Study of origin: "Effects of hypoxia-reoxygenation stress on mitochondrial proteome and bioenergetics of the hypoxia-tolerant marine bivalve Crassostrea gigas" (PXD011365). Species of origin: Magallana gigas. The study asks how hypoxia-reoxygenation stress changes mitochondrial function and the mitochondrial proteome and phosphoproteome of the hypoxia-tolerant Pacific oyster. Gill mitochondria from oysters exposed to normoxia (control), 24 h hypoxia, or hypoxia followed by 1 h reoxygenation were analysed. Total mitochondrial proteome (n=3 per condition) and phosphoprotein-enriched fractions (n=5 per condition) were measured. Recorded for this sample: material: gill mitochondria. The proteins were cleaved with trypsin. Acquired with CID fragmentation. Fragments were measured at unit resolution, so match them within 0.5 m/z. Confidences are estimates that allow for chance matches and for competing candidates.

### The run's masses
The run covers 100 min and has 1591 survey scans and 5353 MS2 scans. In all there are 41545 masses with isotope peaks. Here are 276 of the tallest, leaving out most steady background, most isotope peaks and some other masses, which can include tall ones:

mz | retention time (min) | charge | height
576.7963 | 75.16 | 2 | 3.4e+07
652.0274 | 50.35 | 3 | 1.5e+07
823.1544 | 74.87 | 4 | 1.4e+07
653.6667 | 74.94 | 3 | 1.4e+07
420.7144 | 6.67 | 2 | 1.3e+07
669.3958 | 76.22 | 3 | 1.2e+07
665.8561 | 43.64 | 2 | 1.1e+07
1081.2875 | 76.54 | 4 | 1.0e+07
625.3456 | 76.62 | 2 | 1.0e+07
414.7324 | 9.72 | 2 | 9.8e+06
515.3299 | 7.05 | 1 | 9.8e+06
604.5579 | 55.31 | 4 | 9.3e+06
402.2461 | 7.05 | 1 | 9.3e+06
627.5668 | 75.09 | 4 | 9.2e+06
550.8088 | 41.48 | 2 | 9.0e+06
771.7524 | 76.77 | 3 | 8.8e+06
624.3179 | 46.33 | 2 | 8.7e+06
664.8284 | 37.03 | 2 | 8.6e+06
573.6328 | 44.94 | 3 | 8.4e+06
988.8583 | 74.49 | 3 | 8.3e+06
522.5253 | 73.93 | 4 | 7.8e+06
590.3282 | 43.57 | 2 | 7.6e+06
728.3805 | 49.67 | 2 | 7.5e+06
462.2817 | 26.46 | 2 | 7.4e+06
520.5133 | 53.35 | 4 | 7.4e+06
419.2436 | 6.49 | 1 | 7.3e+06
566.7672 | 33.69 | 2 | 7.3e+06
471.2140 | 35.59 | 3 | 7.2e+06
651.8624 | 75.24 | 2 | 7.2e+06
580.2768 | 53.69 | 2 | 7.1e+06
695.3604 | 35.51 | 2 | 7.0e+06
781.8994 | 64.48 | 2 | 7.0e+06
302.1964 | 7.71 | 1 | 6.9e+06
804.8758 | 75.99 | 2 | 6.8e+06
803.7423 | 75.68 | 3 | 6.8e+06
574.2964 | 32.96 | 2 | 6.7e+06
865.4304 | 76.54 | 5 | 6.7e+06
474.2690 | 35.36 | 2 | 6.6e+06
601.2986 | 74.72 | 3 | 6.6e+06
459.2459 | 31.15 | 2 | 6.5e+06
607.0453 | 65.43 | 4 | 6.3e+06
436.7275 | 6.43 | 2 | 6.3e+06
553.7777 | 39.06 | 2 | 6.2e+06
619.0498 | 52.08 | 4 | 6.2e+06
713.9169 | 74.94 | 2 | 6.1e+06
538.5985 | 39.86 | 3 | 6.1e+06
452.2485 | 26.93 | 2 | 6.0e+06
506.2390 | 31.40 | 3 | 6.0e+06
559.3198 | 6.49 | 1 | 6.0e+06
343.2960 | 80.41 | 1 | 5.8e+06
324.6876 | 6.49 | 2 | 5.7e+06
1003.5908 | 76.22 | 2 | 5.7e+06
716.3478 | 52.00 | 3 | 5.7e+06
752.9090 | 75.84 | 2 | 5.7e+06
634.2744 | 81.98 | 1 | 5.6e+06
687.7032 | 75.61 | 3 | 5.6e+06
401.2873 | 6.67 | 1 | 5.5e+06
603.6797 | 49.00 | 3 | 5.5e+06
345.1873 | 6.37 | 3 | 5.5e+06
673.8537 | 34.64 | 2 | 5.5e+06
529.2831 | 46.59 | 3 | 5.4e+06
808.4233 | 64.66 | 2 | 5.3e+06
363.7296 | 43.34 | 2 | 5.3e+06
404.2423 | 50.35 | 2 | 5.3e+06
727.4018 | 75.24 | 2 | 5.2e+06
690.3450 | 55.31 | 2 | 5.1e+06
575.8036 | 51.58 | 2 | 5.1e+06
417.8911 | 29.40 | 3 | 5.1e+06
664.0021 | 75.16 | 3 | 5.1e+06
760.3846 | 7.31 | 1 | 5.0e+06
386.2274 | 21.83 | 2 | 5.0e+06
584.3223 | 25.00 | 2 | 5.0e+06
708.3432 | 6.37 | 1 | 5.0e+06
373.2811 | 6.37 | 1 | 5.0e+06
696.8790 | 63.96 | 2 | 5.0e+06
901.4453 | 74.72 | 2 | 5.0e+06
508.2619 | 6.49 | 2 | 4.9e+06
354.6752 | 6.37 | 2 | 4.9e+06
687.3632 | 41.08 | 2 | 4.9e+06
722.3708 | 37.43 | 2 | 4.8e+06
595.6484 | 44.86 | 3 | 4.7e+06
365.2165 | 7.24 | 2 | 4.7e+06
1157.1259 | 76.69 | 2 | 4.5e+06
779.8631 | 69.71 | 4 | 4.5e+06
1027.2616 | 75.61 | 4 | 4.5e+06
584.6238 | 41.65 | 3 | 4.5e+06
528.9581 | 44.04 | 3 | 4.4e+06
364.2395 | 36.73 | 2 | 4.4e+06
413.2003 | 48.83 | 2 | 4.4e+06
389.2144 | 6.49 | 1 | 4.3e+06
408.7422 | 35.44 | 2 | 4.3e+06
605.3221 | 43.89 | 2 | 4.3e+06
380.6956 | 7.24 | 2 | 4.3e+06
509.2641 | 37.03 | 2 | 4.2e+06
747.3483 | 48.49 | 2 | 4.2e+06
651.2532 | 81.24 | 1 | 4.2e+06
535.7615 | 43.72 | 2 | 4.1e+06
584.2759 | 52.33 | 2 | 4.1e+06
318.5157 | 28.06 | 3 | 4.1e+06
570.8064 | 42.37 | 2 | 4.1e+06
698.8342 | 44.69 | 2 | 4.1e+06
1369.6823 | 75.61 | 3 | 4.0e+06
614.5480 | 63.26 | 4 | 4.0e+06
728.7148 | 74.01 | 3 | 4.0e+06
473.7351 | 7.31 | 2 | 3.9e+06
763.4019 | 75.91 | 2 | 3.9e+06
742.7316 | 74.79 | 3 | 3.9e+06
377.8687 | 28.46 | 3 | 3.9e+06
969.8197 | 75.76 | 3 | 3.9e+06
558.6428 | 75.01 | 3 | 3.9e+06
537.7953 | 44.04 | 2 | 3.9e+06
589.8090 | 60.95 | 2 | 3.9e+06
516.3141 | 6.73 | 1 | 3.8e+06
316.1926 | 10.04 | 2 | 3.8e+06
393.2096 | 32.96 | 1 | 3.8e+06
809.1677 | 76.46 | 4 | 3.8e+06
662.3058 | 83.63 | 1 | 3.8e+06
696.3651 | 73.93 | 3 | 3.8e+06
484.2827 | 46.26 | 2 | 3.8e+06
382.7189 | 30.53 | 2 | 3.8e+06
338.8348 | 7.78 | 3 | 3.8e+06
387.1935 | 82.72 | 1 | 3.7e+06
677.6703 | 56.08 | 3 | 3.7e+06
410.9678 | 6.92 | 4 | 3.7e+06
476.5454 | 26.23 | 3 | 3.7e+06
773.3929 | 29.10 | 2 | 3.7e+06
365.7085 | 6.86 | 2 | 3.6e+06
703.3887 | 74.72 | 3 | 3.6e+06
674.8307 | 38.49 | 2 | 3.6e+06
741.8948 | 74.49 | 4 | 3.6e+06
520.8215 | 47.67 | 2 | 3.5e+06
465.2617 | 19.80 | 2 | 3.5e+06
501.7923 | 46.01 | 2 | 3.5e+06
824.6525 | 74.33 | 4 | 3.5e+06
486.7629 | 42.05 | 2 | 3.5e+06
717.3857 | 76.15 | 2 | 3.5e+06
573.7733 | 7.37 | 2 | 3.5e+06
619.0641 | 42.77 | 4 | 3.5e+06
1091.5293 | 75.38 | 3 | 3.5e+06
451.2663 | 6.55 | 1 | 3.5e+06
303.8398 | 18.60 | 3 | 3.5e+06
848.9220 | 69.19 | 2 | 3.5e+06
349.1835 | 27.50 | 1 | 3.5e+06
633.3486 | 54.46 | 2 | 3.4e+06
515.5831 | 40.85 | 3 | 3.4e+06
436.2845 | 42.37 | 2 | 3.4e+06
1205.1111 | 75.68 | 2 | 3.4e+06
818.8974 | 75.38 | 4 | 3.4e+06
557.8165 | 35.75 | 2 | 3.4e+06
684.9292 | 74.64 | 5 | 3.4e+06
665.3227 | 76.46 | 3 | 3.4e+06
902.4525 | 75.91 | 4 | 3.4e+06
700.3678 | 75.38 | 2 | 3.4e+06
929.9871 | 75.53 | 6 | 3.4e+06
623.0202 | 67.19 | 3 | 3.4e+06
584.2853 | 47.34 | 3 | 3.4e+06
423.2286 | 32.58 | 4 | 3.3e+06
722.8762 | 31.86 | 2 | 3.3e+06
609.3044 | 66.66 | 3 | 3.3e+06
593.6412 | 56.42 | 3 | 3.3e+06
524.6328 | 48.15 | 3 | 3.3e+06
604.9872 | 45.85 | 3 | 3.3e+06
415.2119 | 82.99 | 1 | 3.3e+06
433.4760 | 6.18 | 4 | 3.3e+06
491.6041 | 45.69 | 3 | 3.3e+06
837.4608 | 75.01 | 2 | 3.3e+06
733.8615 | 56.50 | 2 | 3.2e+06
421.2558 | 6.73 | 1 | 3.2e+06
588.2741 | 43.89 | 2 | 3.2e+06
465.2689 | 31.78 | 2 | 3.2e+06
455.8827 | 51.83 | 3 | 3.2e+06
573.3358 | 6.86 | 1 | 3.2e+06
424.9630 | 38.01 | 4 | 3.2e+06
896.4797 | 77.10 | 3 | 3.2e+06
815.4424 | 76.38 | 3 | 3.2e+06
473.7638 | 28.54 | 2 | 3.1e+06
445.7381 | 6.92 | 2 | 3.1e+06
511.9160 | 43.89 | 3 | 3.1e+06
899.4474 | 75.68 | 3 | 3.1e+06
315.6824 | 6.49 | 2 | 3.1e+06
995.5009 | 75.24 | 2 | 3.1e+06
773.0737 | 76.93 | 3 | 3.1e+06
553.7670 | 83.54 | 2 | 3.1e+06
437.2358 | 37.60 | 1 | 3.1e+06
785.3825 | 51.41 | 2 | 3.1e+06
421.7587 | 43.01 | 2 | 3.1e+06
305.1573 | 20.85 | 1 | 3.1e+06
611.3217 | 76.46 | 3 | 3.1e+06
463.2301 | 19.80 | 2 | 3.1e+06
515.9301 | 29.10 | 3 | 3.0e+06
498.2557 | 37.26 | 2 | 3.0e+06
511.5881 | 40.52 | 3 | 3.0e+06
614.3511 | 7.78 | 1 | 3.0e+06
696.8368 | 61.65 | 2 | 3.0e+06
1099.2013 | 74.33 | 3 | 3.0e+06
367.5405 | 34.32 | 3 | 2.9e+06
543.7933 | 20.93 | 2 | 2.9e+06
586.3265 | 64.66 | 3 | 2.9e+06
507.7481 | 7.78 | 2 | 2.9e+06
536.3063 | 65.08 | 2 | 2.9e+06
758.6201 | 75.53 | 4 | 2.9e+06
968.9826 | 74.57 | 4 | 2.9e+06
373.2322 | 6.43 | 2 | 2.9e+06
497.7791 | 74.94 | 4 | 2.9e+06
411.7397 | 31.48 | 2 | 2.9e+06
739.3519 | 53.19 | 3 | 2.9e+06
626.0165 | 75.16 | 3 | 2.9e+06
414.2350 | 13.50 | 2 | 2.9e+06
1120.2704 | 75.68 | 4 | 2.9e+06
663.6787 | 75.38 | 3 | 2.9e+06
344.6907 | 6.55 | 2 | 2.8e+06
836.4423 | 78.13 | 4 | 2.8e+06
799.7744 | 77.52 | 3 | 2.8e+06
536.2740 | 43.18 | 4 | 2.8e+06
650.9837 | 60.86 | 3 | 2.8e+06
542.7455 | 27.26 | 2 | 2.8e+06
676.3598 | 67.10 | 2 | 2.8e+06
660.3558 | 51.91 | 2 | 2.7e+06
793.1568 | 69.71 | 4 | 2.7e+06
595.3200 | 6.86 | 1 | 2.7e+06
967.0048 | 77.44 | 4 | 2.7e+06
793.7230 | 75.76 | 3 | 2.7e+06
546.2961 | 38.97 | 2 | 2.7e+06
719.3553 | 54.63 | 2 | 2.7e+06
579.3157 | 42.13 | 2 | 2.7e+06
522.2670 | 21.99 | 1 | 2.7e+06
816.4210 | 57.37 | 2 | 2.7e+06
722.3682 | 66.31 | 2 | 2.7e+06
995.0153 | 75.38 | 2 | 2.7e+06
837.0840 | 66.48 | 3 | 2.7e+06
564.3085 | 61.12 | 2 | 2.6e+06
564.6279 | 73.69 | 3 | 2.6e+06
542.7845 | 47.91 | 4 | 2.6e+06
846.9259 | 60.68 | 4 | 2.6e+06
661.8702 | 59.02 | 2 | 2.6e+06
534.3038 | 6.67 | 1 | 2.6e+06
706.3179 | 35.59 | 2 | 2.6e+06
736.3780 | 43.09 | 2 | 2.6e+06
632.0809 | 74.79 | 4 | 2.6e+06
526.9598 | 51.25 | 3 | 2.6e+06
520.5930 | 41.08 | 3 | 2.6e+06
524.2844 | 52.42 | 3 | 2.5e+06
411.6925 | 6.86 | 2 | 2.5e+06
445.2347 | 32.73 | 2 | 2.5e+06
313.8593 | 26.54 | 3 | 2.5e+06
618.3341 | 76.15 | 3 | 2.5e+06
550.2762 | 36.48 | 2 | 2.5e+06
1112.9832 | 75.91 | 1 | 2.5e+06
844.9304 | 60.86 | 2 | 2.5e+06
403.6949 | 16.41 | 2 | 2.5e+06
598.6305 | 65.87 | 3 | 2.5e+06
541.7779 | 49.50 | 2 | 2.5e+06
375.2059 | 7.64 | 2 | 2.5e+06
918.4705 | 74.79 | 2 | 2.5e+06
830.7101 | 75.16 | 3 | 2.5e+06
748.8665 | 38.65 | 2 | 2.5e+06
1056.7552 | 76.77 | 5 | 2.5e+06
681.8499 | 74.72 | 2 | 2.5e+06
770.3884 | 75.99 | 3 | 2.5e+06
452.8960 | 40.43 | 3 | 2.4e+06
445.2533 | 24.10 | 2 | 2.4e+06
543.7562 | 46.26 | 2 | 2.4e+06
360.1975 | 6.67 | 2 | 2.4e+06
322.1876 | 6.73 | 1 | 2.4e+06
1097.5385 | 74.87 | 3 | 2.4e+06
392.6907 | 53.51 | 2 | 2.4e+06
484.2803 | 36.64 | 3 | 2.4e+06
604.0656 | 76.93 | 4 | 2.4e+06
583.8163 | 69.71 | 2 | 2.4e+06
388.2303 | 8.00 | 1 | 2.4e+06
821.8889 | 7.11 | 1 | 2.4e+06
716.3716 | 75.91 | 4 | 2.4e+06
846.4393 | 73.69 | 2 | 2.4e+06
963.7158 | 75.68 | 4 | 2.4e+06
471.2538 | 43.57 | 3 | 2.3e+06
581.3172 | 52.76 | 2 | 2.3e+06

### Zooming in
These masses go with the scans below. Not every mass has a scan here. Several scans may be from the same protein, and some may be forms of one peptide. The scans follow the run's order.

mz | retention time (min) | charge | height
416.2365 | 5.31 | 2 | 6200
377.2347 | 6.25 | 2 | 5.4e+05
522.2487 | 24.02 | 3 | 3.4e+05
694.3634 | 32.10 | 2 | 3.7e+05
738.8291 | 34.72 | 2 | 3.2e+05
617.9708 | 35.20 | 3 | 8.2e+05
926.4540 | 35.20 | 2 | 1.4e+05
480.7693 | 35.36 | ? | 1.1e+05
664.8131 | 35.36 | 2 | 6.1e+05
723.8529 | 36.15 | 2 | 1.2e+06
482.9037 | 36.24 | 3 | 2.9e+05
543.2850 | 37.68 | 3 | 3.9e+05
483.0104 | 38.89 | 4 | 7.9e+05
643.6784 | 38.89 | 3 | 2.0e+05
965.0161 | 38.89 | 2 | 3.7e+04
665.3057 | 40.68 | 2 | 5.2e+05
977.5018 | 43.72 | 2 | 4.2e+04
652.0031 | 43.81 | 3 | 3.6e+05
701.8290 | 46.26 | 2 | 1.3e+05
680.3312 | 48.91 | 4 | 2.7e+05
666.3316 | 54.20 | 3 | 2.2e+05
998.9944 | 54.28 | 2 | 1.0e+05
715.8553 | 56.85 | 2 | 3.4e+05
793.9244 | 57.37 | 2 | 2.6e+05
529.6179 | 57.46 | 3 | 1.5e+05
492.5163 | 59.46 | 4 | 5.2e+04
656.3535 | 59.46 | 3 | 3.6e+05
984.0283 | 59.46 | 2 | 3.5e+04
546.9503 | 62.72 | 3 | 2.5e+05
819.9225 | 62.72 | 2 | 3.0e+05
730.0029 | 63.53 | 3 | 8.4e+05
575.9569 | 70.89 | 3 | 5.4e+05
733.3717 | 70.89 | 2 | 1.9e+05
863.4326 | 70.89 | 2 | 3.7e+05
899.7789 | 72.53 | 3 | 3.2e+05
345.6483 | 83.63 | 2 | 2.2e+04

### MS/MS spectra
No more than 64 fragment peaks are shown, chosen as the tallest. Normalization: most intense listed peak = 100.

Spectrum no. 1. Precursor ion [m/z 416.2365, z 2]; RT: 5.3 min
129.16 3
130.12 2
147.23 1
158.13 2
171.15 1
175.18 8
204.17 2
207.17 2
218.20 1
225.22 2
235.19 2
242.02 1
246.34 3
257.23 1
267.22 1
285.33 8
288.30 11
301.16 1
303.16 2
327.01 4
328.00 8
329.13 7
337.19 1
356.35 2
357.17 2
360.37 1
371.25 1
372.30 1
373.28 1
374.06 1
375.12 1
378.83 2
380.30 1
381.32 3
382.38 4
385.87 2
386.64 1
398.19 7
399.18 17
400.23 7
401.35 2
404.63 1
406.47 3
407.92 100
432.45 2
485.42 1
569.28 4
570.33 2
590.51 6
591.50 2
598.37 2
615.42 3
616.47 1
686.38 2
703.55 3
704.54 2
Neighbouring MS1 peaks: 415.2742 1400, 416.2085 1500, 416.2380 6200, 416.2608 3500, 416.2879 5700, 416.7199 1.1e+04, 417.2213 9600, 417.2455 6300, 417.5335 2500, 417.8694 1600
ID: KISQAER
Confidence in the match: low, 60%
Peak assignments:
158.13,y(1)-NH3+
175.18,y(1)+
225.22,b(2)-NH3+
357.17,y(3)-H2O+
590.51,y(5)+
591.50,y(5)+ iso1
703.55,y(6)+
704.54,y(6)+ iso1

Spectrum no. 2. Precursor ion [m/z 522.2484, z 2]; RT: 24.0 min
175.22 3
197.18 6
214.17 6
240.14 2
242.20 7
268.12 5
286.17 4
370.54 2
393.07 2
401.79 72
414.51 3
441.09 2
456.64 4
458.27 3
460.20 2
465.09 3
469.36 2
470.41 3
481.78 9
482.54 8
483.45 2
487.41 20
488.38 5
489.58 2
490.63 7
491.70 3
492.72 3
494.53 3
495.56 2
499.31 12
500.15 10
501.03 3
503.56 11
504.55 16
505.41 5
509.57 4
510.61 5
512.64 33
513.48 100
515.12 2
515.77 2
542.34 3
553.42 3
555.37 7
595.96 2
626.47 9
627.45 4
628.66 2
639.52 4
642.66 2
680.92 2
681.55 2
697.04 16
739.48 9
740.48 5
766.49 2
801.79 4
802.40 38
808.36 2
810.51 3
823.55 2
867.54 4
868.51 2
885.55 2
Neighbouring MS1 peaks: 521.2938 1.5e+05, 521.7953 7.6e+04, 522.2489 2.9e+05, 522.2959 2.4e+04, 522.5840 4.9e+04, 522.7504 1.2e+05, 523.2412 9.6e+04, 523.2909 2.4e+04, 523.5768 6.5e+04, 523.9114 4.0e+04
ID: no confident match

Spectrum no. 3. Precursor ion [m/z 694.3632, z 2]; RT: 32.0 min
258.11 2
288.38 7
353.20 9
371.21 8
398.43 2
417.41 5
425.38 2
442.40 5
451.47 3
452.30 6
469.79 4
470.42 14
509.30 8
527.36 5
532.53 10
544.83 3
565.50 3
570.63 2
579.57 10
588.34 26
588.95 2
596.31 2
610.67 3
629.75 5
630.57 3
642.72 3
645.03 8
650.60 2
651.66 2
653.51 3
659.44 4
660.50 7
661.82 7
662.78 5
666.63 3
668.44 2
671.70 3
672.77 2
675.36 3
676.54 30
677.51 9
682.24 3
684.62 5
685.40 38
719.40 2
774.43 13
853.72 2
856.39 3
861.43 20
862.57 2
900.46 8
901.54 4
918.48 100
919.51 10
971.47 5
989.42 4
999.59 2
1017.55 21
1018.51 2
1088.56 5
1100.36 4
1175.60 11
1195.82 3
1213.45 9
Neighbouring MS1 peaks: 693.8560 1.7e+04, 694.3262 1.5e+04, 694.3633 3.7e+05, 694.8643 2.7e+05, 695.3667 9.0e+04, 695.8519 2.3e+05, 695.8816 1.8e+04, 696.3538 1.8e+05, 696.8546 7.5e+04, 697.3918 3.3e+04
ID: LVSAVGSNQDEIR
Confidence in the match: very high, 99%
Protein: EF-hand domain-containing family member C2 (A0A8W8ISY1, Magallana gigas)
Peak assignments:
288.38,y(2)+
353.20,b(4)-H2O+
371.21,b(4)+
417.41,y(3)+
442.40,a(5)+
452.30,b(5)-H2O+
470.42,b(5)+
509.30,b(6)-H2O+ or y(9)++
527.36,b(6)+
532.53,y(4)+
544.83,y(10)++
579.57,y(11)-H2O++
588.34,y(11)++
596.31,b(7)-H2O+
660.50,y(5)+
685.40,precursor-H2O++
774.43,y(6)+
856.39,b(9)+
861.43,y(7)+
862.57,y(7)+ iso1
900.46,y(8)-H2O+
918.48,y(8)+
919.51,y(8)+ iso1
971.47,b(10)+
999.59,y(9)-H2O+
1017.55,y(9)+
1018.51,y(9)+ iso1
1088.56,y(10)+
1175.60,y(11)+
1213.45,b(12)+

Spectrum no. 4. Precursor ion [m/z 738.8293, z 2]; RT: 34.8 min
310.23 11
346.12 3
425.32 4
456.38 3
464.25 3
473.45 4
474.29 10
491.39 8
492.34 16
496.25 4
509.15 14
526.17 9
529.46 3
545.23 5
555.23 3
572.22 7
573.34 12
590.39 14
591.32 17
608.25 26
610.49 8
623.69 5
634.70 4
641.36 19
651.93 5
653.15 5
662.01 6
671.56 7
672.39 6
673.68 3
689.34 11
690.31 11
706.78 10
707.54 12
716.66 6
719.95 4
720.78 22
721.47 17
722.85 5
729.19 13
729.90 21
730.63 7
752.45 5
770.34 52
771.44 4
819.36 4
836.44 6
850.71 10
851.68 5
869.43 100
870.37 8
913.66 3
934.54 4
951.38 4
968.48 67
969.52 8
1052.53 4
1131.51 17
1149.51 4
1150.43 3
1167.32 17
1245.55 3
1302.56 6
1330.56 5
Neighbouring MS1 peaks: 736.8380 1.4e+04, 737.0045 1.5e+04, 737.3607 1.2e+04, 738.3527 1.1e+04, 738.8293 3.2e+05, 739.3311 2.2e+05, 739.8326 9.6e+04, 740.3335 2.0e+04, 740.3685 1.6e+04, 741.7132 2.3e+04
ID: none found

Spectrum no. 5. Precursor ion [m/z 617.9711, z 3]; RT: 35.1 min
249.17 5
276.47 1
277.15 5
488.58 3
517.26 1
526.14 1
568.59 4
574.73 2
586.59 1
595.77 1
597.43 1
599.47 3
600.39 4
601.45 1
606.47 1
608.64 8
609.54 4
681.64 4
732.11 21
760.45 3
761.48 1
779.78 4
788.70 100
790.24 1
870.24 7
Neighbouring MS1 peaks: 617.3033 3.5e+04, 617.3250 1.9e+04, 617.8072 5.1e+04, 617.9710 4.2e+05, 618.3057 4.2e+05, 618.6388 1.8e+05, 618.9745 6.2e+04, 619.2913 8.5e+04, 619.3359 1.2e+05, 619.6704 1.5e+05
ID: LYITNVQEEDKQDEK
Confidence in the match: high, 90%
Protein: Neuroglian (A0A8W8M0R5, Magallana gigas)
Peak assignments:
249.17,a(2)+
277.15,b(2)+
574.73,y(9)++
681.64,y(11)++
732.11,y(12)++
788.70,y(13)++ or b(13)++
870.24,y(14)++

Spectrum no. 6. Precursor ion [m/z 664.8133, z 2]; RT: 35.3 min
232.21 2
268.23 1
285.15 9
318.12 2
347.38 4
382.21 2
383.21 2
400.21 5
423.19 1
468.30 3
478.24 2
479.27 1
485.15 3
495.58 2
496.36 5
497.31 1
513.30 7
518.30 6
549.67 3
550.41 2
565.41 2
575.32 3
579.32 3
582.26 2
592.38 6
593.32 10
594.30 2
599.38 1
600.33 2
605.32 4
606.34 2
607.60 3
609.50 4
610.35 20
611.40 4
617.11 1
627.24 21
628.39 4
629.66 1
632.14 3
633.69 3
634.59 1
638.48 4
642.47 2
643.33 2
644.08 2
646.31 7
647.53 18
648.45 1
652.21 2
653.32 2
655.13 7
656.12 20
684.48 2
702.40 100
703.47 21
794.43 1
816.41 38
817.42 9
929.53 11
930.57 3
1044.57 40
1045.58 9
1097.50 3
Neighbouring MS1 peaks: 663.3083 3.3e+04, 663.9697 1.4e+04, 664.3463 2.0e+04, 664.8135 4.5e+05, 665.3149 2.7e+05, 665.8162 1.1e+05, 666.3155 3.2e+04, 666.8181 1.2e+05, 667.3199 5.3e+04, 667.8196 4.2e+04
ID: NGIDLNPSGNDGR
Confidence in the match: very high, 99%
Protein: Neuroglian (A0A8W8M0R5, Magallana gigas)
Peak assignments:
232.21,y(2)+
268.23,b(3)-NH3+
285.15,b(3)+
400.21,b(4)+
496.36,b(5)-NH3+
497.31,b(5)-NH3+ iso1
513.30,b(5)+
518.30,y(5)+
579.32,y(11)++
605.32,y(6)+
606.34,y(6)+ iso1
609.50,b(6)-H2O+
610.35,b(6)-NH3+
611.40,b(6)-NH3+ iso1
627.24,b(6)+
628.39,b(6)+ iso1
656.12,precursor-H2O++
684.48,y(7)-H2O+
702.40,y(7)+
703.47,y(7)+ iso1
816.41,y(8)+
817.42,y(8)+ iso1
929.53,y(9)+
930.57,y(9)+ iso1
1044.57,y(10)+
1045.58,y(10)+ iso1
1097.50,b(11)+

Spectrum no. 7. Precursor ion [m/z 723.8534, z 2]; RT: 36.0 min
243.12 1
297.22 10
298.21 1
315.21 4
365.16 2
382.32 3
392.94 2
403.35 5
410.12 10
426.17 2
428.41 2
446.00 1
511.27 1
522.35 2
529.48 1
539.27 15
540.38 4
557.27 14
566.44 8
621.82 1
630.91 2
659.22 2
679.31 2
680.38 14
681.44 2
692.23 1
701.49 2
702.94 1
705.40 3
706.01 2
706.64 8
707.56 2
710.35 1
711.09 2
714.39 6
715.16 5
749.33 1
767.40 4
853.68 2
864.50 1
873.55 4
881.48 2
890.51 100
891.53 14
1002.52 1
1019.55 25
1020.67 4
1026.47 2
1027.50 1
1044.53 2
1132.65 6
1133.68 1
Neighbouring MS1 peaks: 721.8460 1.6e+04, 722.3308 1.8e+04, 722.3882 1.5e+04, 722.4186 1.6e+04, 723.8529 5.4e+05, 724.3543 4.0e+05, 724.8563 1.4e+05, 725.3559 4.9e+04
ID: EGQIEPINYNNR
Confidence in the match: very high, 99%
Protein: Neuroglian (A0A8W8M0R5, Magallana gigas)
Peak assignments:
297.22,b(3)-H2O+
315.21,b(3)+
403.35,y(3)+
410.12,b(4)-H2O+
428.41,b(4)+
539.27,b(5)-H2O+
557.27,b(5)+
566.44,y(4)+
680.38,y(5)+
681.44,y(5)+ iso1
767.40,b(7)+
873.55,y(7)-NH3+
881.48,b(8)+
890.51,y(7)+
891.53,y(7)+ iso1
1019.55,y(8)+
1020.67,y(8)+ iso1
1044.53,b(9)+
1132.65,y(9)+
1133.68,y(9)+ iso1

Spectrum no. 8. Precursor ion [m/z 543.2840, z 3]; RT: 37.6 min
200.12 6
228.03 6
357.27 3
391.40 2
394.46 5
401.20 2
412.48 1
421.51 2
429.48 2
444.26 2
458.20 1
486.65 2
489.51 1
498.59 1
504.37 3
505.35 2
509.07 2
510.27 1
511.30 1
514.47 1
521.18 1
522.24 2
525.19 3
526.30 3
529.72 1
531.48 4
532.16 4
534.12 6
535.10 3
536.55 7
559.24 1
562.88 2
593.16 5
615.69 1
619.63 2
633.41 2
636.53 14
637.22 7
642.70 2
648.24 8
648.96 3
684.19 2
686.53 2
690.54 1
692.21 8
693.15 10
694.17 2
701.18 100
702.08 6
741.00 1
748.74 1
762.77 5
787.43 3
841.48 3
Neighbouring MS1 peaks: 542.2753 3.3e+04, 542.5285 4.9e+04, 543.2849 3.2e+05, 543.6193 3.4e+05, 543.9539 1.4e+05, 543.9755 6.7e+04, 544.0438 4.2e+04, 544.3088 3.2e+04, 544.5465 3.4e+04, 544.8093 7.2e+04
ID: NIESLRQPGEITDR
Confidence in the match: very high, 99%
Protein: EF-hand domain-containing family member C2 (A0A8W8ISY1, Magallana gigas)
Peak assignments:
200.12,a(2)+
228.03,b(2)+
394.46,y(7)++
504.37,y(4)+
536.55,y(9)++
562.88,b(10)++
633.41,y(5)+
636.53,y(11)++
692.21,y(12)-H2O++ or y(12)-NH3++
701.18,y(12)++
787.43,y(7)+
841.48,b(7)+

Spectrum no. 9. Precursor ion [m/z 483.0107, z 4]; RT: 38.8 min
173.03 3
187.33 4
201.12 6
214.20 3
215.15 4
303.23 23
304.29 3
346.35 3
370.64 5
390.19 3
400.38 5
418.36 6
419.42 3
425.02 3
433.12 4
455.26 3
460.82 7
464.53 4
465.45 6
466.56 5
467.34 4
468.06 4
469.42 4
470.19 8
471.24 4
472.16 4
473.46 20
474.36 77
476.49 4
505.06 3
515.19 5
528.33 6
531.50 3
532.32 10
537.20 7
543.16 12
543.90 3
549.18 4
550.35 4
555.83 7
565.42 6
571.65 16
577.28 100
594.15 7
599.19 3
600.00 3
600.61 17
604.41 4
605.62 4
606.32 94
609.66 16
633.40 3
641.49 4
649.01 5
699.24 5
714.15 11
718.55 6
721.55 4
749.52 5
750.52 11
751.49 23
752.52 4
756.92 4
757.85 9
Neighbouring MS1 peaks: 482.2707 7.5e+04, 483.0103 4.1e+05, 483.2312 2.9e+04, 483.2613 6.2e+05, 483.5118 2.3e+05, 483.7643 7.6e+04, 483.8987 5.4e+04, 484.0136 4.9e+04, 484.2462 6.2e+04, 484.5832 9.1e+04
ID: ISWLKDNKPITTNDQR
Confidence in the match: very high, 99%
Protein: Neuroglian (A0A8W8M0R5, Magallana gigas)
Peak assignments:
201.12,b(2)+
303.23,y(2)+
418.36,y(3)+
532.32,y(4)+
543.16,b(14)+++
577.28,y(14)+++
606.32,y(15)+++
633.40,y(5)+

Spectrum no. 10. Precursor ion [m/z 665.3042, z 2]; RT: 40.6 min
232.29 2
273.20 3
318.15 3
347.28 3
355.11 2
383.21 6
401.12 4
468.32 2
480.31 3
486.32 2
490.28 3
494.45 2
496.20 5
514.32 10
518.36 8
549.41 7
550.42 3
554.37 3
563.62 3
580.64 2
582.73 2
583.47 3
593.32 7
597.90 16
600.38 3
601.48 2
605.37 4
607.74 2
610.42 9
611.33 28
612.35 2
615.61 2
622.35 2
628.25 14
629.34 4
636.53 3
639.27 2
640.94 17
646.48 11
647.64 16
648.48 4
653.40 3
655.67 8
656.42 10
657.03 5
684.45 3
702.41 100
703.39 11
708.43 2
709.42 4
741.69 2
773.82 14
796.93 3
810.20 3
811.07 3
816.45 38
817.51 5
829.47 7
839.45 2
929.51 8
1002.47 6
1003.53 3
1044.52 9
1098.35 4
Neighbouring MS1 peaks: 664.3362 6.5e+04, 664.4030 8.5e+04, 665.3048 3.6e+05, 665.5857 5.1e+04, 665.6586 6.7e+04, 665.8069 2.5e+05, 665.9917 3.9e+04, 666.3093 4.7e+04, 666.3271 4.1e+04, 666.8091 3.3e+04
Relative to scan 6, this peptide measures about 0.98 Da heavier. Recurring here: scan 6's y(2)+, y(5)+, y(6)+, y(7)+, y(8)+, y(9)+ and y(10)+.
ID: N(+0.98)GIDLNPSGNDGR
Confidence in the match: very high, 99%
Protein: Neuroglian (A0A8W8M0R5, Magallana gigas)
Peak assignments:
232.29,y(2)+
347.28,y(3)+
383.21,b(4)-H2O+
401.12,b(4)+
486.32,a(5)+
514.32,b(5)+
518.36,y(5)+
600.38,a(6)+
605.37,y(6)+
610.42,b(6)-H2O+
611.33,b(6)-NH3+
612.35,b(6)-NH3+ iso1
628.25,b(6)+
629.34,b(6)+ iso1
656.42,precursor-H2O++
684.45,y(7)-H2O+
702.41,y(7)+
703.39,y(7)+ iso1
708.43,b(7)-NH3+
816.45,y(8)+
817.51,y(8)+ iso1
929.51,y(9)+
1044.52,y(10)+

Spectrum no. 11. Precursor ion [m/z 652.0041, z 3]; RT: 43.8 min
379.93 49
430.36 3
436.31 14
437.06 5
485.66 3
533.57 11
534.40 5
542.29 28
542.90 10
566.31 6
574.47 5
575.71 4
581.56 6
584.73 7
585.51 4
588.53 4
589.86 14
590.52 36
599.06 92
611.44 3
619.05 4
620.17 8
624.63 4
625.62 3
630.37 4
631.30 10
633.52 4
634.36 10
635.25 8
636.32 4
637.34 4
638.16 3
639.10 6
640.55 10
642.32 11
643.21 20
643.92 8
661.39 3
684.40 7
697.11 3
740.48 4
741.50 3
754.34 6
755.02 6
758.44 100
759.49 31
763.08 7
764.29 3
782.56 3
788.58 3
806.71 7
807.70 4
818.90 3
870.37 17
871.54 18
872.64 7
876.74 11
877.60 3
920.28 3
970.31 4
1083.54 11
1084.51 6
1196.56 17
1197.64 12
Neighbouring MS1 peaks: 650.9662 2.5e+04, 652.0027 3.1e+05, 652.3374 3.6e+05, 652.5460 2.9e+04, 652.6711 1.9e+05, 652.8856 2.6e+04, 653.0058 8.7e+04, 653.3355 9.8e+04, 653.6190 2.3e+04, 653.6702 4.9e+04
ID: NTYDKANYILPSGSSPVK
Confidence in the match: very high, 99%
Protein: Neuroglian (A0A8W8M0R5, Magallana gigas)
Peak assignments:
379.93,y(8)++
430.36,y(4)+
436.31,y(9)++
533.57,b(9)-H2O++
542.29,b(9)++
589.86,b(10)-H2O++
599.06,b(10)++
631.30,y(12)++
661.39,y(7)+
740.48,y(8)-H2O+
758.44,y(8)+
759.49,y(8)+ iso1
763.08,b(14)++
788.58,y(15)++
870.37,y(16)++
871.54,y(9)+
872.64,y(9)+ iso1
970.31,b(8)+
1083.54,b(9)+
1084.51,b(9)+ iso1
1196.56,b(10)+
1197.64,b(10)+ iso1

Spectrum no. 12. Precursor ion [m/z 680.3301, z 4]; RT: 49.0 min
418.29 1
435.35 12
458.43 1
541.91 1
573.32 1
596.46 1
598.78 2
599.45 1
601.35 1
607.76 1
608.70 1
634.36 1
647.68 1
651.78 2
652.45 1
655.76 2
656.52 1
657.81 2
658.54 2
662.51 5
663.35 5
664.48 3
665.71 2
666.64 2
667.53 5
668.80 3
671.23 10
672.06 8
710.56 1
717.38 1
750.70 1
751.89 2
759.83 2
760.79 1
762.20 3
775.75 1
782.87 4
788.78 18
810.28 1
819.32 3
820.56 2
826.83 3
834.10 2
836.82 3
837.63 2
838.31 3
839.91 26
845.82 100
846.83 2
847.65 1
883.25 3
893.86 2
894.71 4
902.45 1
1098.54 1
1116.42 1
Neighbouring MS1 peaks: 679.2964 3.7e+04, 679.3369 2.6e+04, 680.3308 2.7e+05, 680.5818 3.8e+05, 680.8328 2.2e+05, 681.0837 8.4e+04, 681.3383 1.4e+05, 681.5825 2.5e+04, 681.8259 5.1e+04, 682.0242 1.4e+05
ID: ALGNPDHEFTNYGTGNKDTLDTIPK
Confidence in the match: very high, 99%
Protein: Insulin-degrading enzyme (A0A8W8IQI0, Magallana gigas)
Peak assignments:
435.35,b(5)-H2O+ or y(12)+++
651.78,y(12)++
671.23,b(12)-H2O++ or y(13)-H2O++
762.20,y(14)++
788.78,y(21)+++
845.82,y(23)+++
883.25,y(24)+++

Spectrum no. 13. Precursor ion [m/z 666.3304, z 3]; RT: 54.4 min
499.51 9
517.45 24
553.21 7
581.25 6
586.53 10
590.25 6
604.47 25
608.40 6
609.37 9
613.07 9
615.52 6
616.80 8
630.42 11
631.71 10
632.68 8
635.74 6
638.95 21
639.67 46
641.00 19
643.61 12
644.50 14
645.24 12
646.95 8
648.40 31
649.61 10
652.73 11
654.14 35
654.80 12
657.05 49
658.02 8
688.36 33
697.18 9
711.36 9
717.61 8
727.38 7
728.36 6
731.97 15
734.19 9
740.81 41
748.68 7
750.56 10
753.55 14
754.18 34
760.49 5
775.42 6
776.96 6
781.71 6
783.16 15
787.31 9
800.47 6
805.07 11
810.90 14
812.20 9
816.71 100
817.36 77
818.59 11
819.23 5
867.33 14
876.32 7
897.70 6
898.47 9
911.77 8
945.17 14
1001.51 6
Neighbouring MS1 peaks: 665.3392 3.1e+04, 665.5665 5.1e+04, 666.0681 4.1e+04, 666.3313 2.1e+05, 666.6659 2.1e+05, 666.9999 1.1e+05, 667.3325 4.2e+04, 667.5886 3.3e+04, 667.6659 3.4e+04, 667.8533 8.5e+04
ID: MTQNFQDNSLTISGTIAR
Confidence in the match: high, 90%
Protein: Neuroglian (A0A8W8M0R5, Magallana gigas)
Peak assignments:
517.45,y(5)+
604.47,y(6)+
641.00,b(11)++
688.36,y(13)++
717.61,y(7)+
740.81,b(13)++
750.56,b(6)+
800.47,y(8)-H2O+
819.23,y(15)++

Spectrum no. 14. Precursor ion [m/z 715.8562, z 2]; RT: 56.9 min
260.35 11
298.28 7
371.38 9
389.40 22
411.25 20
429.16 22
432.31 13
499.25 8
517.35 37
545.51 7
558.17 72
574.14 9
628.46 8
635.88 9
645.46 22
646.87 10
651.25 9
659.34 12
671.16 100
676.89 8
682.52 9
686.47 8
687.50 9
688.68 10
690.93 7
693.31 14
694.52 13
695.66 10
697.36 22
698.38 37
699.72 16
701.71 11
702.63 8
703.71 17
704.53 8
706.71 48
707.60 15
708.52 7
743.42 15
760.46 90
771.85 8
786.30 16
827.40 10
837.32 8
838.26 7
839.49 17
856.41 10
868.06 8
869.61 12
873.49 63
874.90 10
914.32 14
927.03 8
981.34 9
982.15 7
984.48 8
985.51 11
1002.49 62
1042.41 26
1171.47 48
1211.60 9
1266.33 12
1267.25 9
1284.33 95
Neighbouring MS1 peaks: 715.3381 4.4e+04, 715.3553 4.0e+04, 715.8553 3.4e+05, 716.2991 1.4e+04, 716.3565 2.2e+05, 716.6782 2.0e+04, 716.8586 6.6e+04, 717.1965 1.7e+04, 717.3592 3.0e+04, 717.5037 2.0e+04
ID: (+42.01)-ADSLELDQQELK
Confidence in the match: very high, 99%
Protein: Myosin heavy chain, non-muscle (CGI_10006875, K1PEW5, Magallana gigas)
Peak assignments:
260.35,y(2)+
298.28,b(3)-H2O+
389.40,y(3)+
411.25,b(4)-H2O+
429.16,b(4)+
499.25,y(4)-H2O+
517.35,y(4)+
558.17,b(5)+
628.46,y(5)-NH3+
645.46,y(5)+
659.34,y(11)++
671.16,b(6)+
706.71,precursor-H2O++
743.42,y(6)-NH3+
760.46,y(6)+
786.30,b(7)+
856.41,y(7)-NH3+
873.49,y(7)+
914.32,b(8)+
984.48,y(8)-H2O+
985.51,y(8)-NH3+
1002.49,y(8)+
1042.41,b(9)+
1171.47,b(10)+
1284.33,b(11)+

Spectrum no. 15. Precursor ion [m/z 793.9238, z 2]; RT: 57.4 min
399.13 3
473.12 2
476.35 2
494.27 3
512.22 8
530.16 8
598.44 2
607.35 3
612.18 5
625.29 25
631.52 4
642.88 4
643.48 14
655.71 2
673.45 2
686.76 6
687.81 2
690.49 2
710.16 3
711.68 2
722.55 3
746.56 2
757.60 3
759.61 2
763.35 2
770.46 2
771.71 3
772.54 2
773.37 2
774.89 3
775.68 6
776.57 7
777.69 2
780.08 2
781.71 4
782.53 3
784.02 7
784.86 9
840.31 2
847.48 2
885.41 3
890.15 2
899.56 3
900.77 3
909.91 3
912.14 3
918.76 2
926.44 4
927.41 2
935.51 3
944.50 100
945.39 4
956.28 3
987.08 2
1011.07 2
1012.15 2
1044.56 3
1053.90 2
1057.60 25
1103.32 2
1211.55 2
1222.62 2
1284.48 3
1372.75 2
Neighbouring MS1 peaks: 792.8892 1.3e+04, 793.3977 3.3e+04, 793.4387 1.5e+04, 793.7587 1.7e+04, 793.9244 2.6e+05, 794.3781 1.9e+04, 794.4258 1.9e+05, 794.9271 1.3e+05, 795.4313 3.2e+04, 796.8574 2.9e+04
ID: TISDILPTDTNLQR
Confidence in the match: very high, 99%
Protein: G-protein coupled receptor 133 (A0A8W8NH01, Magallana gigas)
Peak assignments:
512.22,b(5)-H2O+ or y(4)-H2O+
625.29,b(6)-H2O+
631.52,y(5)+
643.48,b(6)+
722.55,b(7)-H2O+
746.56,y(6)+
784.86,precursor-H2O++
926.44,y(8)-H2O+
944.50,y(8)+
945.39,y(8)+ iso1
1057.60,y(9)+ or b(10)+
1372.75,y(12)+

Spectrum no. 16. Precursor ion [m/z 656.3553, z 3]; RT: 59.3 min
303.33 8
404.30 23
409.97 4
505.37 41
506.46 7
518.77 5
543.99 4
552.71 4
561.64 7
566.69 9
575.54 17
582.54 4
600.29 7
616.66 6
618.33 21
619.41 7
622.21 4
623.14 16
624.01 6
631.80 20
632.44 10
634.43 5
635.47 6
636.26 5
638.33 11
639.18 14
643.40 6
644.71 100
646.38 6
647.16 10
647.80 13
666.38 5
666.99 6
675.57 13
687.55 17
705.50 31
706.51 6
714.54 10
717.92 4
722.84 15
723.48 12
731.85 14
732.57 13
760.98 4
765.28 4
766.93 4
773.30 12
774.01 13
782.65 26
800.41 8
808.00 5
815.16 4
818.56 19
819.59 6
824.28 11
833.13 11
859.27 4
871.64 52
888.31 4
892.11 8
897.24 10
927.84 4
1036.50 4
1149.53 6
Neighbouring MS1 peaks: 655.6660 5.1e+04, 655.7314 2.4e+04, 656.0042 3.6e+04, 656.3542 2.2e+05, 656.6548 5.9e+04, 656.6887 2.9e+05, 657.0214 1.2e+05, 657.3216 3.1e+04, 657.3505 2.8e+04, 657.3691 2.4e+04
ID: TVKEYVNSDILSLTTQR
Confidence in the match: very high, 99%
Protein: G-protein coupled receptor 133 (A0A8W8NH01, Magallana gigas)
Peak assignments:
303.33,y(2)+
404.30,y(3)+
505.37,y(4)+
506.46,y(4)+ iso1
518.77,b(9)++
575.54,b(10)++
618.33,y(5)+
619.41,y(5)+ iso1
623.14,b(11)-H2O++ or y(16)+++
631.80,b(11)++
675.57,b(12)++
687.55,y(6)-H2O+
705.50,y(6)+
706.51,y(6)+ iso1
731.85,b(13)++
782.65,b(14)++
818.56,y(7)+
819.59,y(7)+ iso1
833.13,b(15)++
897.24,b(16)++
1036.50,b(9)+
1149.53,b(10)+

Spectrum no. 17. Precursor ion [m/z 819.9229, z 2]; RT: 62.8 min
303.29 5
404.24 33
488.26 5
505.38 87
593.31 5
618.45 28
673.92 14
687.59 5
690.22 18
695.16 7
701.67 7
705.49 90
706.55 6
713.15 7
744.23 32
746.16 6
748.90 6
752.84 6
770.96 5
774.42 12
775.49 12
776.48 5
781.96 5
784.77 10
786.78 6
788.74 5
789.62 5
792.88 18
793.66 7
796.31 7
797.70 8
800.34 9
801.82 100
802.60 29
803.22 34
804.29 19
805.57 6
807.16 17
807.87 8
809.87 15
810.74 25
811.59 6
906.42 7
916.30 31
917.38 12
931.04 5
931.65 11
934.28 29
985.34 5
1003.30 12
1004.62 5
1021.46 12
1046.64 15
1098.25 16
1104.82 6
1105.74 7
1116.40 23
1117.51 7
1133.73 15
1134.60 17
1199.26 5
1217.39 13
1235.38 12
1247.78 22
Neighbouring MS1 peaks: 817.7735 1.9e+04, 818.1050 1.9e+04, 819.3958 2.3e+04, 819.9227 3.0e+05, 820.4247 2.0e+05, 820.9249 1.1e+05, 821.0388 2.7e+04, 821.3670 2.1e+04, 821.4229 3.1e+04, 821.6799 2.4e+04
Compared with scan 16, this peptide measures about 328.21 Da lighter. Recurring here: scan 16's y(2)+, y(3)+, y(4)+, y(5)+ and y(6)+.
ID: EYVNSDILSLTTQR
Confidence in the match: very high, 99%
Protein: G-protein coupled receptor 133 (A0A8W8NH01, Magallana gigas)
Peak assignments:
303.29,y(2)+
404.24,y(3)+
488.26,b(4)-H2O+
505.38,y(4)+
593.31,b(5)+
618.45,y(5)+
673.92,y(12)++
690.22,b(6)-H2O+
705.49,y(6)+
706.55,y(6)+ iso1
931.65,y(8)+
1004.62,b(9)-NH3+
1021.46,b(9)+
1046.64,y(9)+
1133.73,y(10)+
1134.60,b(10)+
1247.78,y(11)+

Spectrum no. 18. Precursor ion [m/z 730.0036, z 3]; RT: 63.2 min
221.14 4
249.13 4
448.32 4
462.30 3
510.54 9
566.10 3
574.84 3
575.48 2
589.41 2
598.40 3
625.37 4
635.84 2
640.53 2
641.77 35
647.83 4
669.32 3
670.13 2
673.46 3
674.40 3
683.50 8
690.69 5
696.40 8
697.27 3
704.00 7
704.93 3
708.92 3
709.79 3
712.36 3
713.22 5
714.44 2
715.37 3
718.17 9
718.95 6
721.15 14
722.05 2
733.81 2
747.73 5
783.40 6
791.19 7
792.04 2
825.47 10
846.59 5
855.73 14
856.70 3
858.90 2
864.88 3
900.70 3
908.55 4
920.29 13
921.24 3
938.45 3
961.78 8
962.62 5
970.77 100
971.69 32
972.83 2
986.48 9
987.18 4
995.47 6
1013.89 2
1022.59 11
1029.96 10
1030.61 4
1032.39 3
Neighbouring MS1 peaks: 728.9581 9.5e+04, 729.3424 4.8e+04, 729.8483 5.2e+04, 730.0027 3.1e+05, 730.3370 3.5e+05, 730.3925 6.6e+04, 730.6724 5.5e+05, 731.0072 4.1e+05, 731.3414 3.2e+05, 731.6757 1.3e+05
ID: unassigned

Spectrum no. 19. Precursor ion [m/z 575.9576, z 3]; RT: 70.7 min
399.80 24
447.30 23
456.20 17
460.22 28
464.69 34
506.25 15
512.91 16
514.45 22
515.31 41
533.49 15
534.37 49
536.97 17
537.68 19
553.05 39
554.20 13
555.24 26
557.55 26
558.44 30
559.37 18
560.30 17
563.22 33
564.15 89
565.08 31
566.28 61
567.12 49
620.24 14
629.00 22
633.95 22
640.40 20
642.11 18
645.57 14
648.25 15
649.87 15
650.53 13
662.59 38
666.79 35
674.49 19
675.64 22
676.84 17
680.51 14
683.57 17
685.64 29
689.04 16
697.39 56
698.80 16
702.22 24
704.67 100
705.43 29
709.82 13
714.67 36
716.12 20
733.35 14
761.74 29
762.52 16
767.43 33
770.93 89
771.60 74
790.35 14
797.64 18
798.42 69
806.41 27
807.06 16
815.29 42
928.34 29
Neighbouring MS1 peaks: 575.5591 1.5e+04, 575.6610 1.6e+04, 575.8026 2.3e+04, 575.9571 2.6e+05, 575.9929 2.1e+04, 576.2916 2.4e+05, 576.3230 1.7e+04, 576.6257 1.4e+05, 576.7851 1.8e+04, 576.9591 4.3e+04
ID: SSDAVLELITYSNDAK
Confidence in the match: very high, 99%
Protein: G-protein coupled receptor 133 (A0A8W8NH01, Magallana gigas)
Peak assignments:
447.30,y(4)+
460.22,b(5)+
464.69,b(9)++
512.91,y(9)++
515.31,b(10)++
534.37,y(5)+
633.95,y(11)++
640.40,b(12)++
683.57,y(12)++
697.39,y(6)+
702.22,b(7)+
790.35,b(15)++
798.42,y(7)+
815.29,b(8)+

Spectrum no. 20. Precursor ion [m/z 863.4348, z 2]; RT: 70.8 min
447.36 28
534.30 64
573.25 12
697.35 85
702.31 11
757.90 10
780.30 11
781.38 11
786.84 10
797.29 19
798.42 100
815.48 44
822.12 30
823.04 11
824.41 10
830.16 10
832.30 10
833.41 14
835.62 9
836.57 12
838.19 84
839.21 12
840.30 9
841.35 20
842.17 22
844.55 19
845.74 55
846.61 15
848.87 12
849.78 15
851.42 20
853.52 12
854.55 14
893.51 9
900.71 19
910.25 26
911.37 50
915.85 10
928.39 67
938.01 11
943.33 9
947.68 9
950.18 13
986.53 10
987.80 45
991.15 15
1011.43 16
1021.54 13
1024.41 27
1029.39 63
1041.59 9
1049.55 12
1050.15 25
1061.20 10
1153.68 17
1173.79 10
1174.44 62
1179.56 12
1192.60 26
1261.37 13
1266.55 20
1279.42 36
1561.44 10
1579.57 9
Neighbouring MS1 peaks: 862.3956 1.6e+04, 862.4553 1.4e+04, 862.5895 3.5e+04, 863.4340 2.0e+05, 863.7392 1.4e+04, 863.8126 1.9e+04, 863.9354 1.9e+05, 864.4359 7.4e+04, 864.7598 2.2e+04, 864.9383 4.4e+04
Same neutral mass as scan 19, at another charge and at about the same time. Recurring here: scan 19's b(7)+, b(8)+, y(5)+, y(6)+ and y(7)+.
ID: SSDAVLELITYSNDAK
Confidence in the match: very high, 99%
Protein: G-protein coupled receptor 133 (A0A8W8NH01, Magallana gigas)
Peak assignments:
447.36,y(4)+ or y(8)-H2O++
534.30,y(5)+
573.25,b(6)+
697.35,y(6)+
702.31,b(7)+
780.30,y(7)-H2O+
781.38,y(7)-NH3+
797.29,b(8)-H2O+
798.42,y(7)+
815.48,b(8)+
854.55,precursor-H2O++
911.37,y(8)+
928.39,b(9)+
1011.43,b(10)-H2O+
1024.41,y(9)+
1029.39,b(10)+
1153.68,y(10)+
1174.44,b(11)-H2O+
1192.60,b(11)+
1266.55,y(11)+
1279.42,b(12)+
1579.57,b(15)+

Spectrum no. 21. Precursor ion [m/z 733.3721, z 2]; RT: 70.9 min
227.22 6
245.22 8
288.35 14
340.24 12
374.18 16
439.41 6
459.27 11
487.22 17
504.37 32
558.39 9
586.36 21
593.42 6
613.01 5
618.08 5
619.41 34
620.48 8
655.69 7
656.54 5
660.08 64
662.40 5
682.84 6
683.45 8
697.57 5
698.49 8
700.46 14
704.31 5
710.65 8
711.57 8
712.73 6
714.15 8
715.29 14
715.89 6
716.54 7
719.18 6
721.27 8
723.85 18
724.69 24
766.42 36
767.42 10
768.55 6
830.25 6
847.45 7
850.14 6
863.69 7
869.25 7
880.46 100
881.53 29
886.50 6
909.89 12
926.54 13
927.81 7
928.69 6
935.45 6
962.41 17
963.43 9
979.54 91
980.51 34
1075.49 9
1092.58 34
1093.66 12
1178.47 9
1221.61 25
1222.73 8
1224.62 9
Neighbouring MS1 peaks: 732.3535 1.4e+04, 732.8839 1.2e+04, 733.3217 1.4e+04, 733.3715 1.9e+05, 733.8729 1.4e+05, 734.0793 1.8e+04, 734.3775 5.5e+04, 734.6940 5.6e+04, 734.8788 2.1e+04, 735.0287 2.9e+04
ID: FPEIVNFDSELR
Confidence in the match: very high, 99%
Protein: Formin-like protein 2 (A0A8W8MBG2, Magallana gigas)
Peak assignments:
227.22,b(2)-H2O+
245.22,b(2)+
288.35,y(2)+
374.18,b(3)+
459.27,a(4)+
487.22,b(4)+
504.37,y(4)+
558.39,a(5)+
586.36,b(5)+
619.41,y(5)+
620.48,y(5)+ iso1
660.08,y(11)++
683.45,b(6)-NH3+
700.46,b(6)+
724.69,precursor-H2O++
766.42,y(6)+
767.42,y(6)+ iso1
847.45,b(7)+
880.46,y(7)+
881.53,y(7)+ iso1
962.41,b(8)+
963.43,b(8)+ iso1
979.54,y(8)+
980.51,y(8)+ iso1
1075.49,y(9)-NH3+
1092.58,y(9)+
1093.66,y(9)+ iso1
1178.47,b(10)+
1221.61,y(10)+
1222.73,y(10)+ iso1

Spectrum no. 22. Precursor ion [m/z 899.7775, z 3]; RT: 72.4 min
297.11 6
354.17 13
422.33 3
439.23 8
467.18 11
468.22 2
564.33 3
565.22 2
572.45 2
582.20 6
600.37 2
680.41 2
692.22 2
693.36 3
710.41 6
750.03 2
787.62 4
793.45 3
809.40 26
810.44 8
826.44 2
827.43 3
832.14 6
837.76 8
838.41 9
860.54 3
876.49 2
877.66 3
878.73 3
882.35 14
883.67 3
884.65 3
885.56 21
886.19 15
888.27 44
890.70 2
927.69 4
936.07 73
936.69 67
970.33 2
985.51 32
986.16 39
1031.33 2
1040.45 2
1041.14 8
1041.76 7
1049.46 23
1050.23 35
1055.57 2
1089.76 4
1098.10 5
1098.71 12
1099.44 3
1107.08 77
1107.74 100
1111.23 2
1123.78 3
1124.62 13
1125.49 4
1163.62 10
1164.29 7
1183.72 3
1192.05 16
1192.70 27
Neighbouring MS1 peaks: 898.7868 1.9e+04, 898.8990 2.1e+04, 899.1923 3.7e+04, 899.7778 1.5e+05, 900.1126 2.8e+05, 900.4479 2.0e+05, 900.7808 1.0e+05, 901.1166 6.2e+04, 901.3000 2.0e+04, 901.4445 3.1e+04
ID: EGQGLDQVTPVTISEWSQFRYEK
Confidence in the match: very high, 99%
Protein: Neuroglian (A0A8W8M0R5, Magallana gigas)
Peak assignments:
297.11,b(3)-H2O+
354.17,b(4)-H2O+
439.23,y(3)+
467.18,b(5)-H2O+
582.20,b(6)-H2O+
600.37,b(6)+
710.41,b(7)-H2O+
787.62,y(12)++
809.40,b(8)-H2O+
827.43,b(8)+
885.56,y(14)++
936.07,y(15)++
985.51,y(16)++
1049.46,y(17)++
1107.08,y(18)++
1124.62,b(11)+
1163.62,y(19)++
1192.05,y(20)++

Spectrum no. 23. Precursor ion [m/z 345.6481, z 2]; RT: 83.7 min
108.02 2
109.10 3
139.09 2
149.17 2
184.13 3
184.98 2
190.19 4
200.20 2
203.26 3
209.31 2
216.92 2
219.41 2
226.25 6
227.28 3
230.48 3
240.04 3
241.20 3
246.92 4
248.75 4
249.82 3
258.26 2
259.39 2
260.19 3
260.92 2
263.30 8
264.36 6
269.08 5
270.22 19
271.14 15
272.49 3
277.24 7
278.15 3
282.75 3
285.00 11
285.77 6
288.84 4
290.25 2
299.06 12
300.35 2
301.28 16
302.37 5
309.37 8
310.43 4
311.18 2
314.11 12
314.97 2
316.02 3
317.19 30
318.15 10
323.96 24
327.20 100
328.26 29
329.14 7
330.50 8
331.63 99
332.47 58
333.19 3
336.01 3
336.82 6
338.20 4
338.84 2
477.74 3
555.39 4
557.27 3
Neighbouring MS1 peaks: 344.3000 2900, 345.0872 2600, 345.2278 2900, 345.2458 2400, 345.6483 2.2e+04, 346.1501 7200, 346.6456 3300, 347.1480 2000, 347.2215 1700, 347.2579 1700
ID: none found

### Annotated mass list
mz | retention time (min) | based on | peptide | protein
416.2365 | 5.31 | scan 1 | KISQAER (uncertain) | -
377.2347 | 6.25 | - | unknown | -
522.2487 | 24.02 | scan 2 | unknown | -
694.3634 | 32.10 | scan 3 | LVSAVGSNQDEIR | EF-hand domain-containing family member C2 (A0A8W8ISY1)
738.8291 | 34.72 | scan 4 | unknown | -
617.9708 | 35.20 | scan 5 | LYITNVQEEDKQDEK | Neuroglian (A0A8W8M0R5)
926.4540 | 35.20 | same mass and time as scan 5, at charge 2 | LYITNVQEEDKQDEK | Neuroglian (A0A8W8M0R5)
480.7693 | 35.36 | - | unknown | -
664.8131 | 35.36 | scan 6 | NGIDLNPSGNDGR | Neuroglian (A0A8W8M0R5)
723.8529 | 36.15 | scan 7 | EGQIEPINYNNR | Neuroglian (A0A8W8M0R5)
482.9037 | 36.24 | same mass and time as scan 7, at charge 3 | EGQIEPINYNNR | Neuroglian (A0A8W8M0R5)
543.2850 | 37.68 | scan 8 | NIESLRQPGEITDR | EF-hand domain-containing family member C2 (A0A8W8ISY1)
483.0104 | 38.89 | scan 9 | ISWLKDNKPITTNDQR | Neuroglian (A0A8W8M0R5)
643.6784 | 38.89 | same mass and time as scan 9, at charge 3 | ISWLKDNKPITTNDQR | Neuroglian (A0A8W8M0R5)
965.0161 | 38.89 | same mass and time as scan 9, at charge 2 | ISWLKDNKPITTNDQR | Neuroglian (A0A8W8M0R5)
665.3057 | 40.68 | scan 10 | N(+0.98)GIDLNPSGNDGR | Neuroglian (A0A8W8M0R5)
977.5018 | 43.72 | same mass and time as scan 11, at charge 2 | NTYDKANYILPSGSSPVK | Neuroglian (A0A8W8M0R5)
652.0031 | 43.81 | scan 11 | NTYDKANYILPSGSSPVK | Neuroglian (A0A8W8M0R5)
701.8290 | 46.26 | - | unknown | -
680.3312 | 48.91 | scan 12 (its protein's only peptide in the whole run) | ALGNPDHEFTNYGTGNKDTLDTIPK | Insulin-degrading enzyme (A0A8W8IQI0) (rests on one peptide)
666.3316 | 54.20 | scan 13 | MTQNFQDNSLTISGTIAR | Neuroglian (A0A8W8M0R5)
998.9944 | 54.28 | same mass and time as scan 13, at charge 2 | MTQNFQDNSLTISGTIAR | Neuroglian (A0A8W8M0R5)
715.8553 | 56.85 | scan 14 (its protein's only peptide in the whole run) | (+42.01)-ADSLELDQQELK | Myosin heavy chain, non-muscle (K1PEW5) (rests on one peptide)
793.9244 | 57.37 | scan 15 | TISDILPTDTNLQR | G-protein coupled receptor 133 (A0A8W8NH01)
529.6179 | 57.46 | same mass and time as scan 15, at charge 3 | TISDILPTDTNLQR | G-protein coupled receptor 133 (A0A8W8NH01)
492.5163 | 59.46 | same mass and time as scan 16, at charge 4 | TVKEYVNSDILSLTTQR | G-protein coupled receptor 133 (A0A8W8NH01)
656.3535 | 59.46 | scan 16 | TVKEYVNSDILSLTTQR | G-protein coupled receptor 133 (A0A8W8NH01)
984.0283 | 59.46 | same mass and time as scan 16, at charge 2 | TVKEYVNSDILSLTTQR | G-protein coupled receptor 133 (A0A8W8NH01)
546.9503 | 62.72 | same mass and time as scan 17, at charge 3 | EYVNSDILSLTTQR | G-protein coupled receptor 133 (A0A8W8NH01)
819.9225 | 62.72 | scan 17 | EYVNSDILSLTTQR | G-protein coupled receptor 133 (A0A8W8NH01)
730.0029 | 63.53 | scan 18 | unknown | -
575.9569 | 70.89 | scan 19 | SSDAVLELITYSNDAK | G-protein coupled receptor 133 (A0A8W8NH01)
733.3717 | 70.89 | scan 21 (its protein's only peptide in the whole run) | FPEIVNFDSELR | Formin-like protein 2 (A0A8W8MBG2) (rests on one peptide)
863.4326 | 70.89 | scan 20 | SSDAVLELITYSNDAK | G-protein coupled receptor 133 (A0A8W8NH01)
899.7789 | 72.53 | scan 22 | EGQGLDQVTPVTISEWSQFRYEK | Neuroglian (A0A8W8M0R5)
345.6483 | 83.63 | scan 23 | unknown | -

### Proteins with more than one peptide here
- Scans 3 and 8: 2 peptides of EF-hand domain-containing family member C2 (A0A8W8ISY1, Magallana gigas). These scans cover residues 287-300 and 548-560 of its 745 residues.
- Scans 5, 6, 7, 9, 10, 11, 13 and 22: 7 peptides of Neuroglian (A0A8W8M0R5, Magallana gigas). These scans cover residues 158-170, 258-269, 278-292, 306-323, 640-673 and 844-866 of its 1494 residues.
- Scans 15, 16, 17, 19 and 20: 4 peptides of G-protein coupled receptor 133 (A0A8W8NH01, Magallana gigas). These scans cover residues 136-151, 766-779 and 791-807 of its 1235 residues.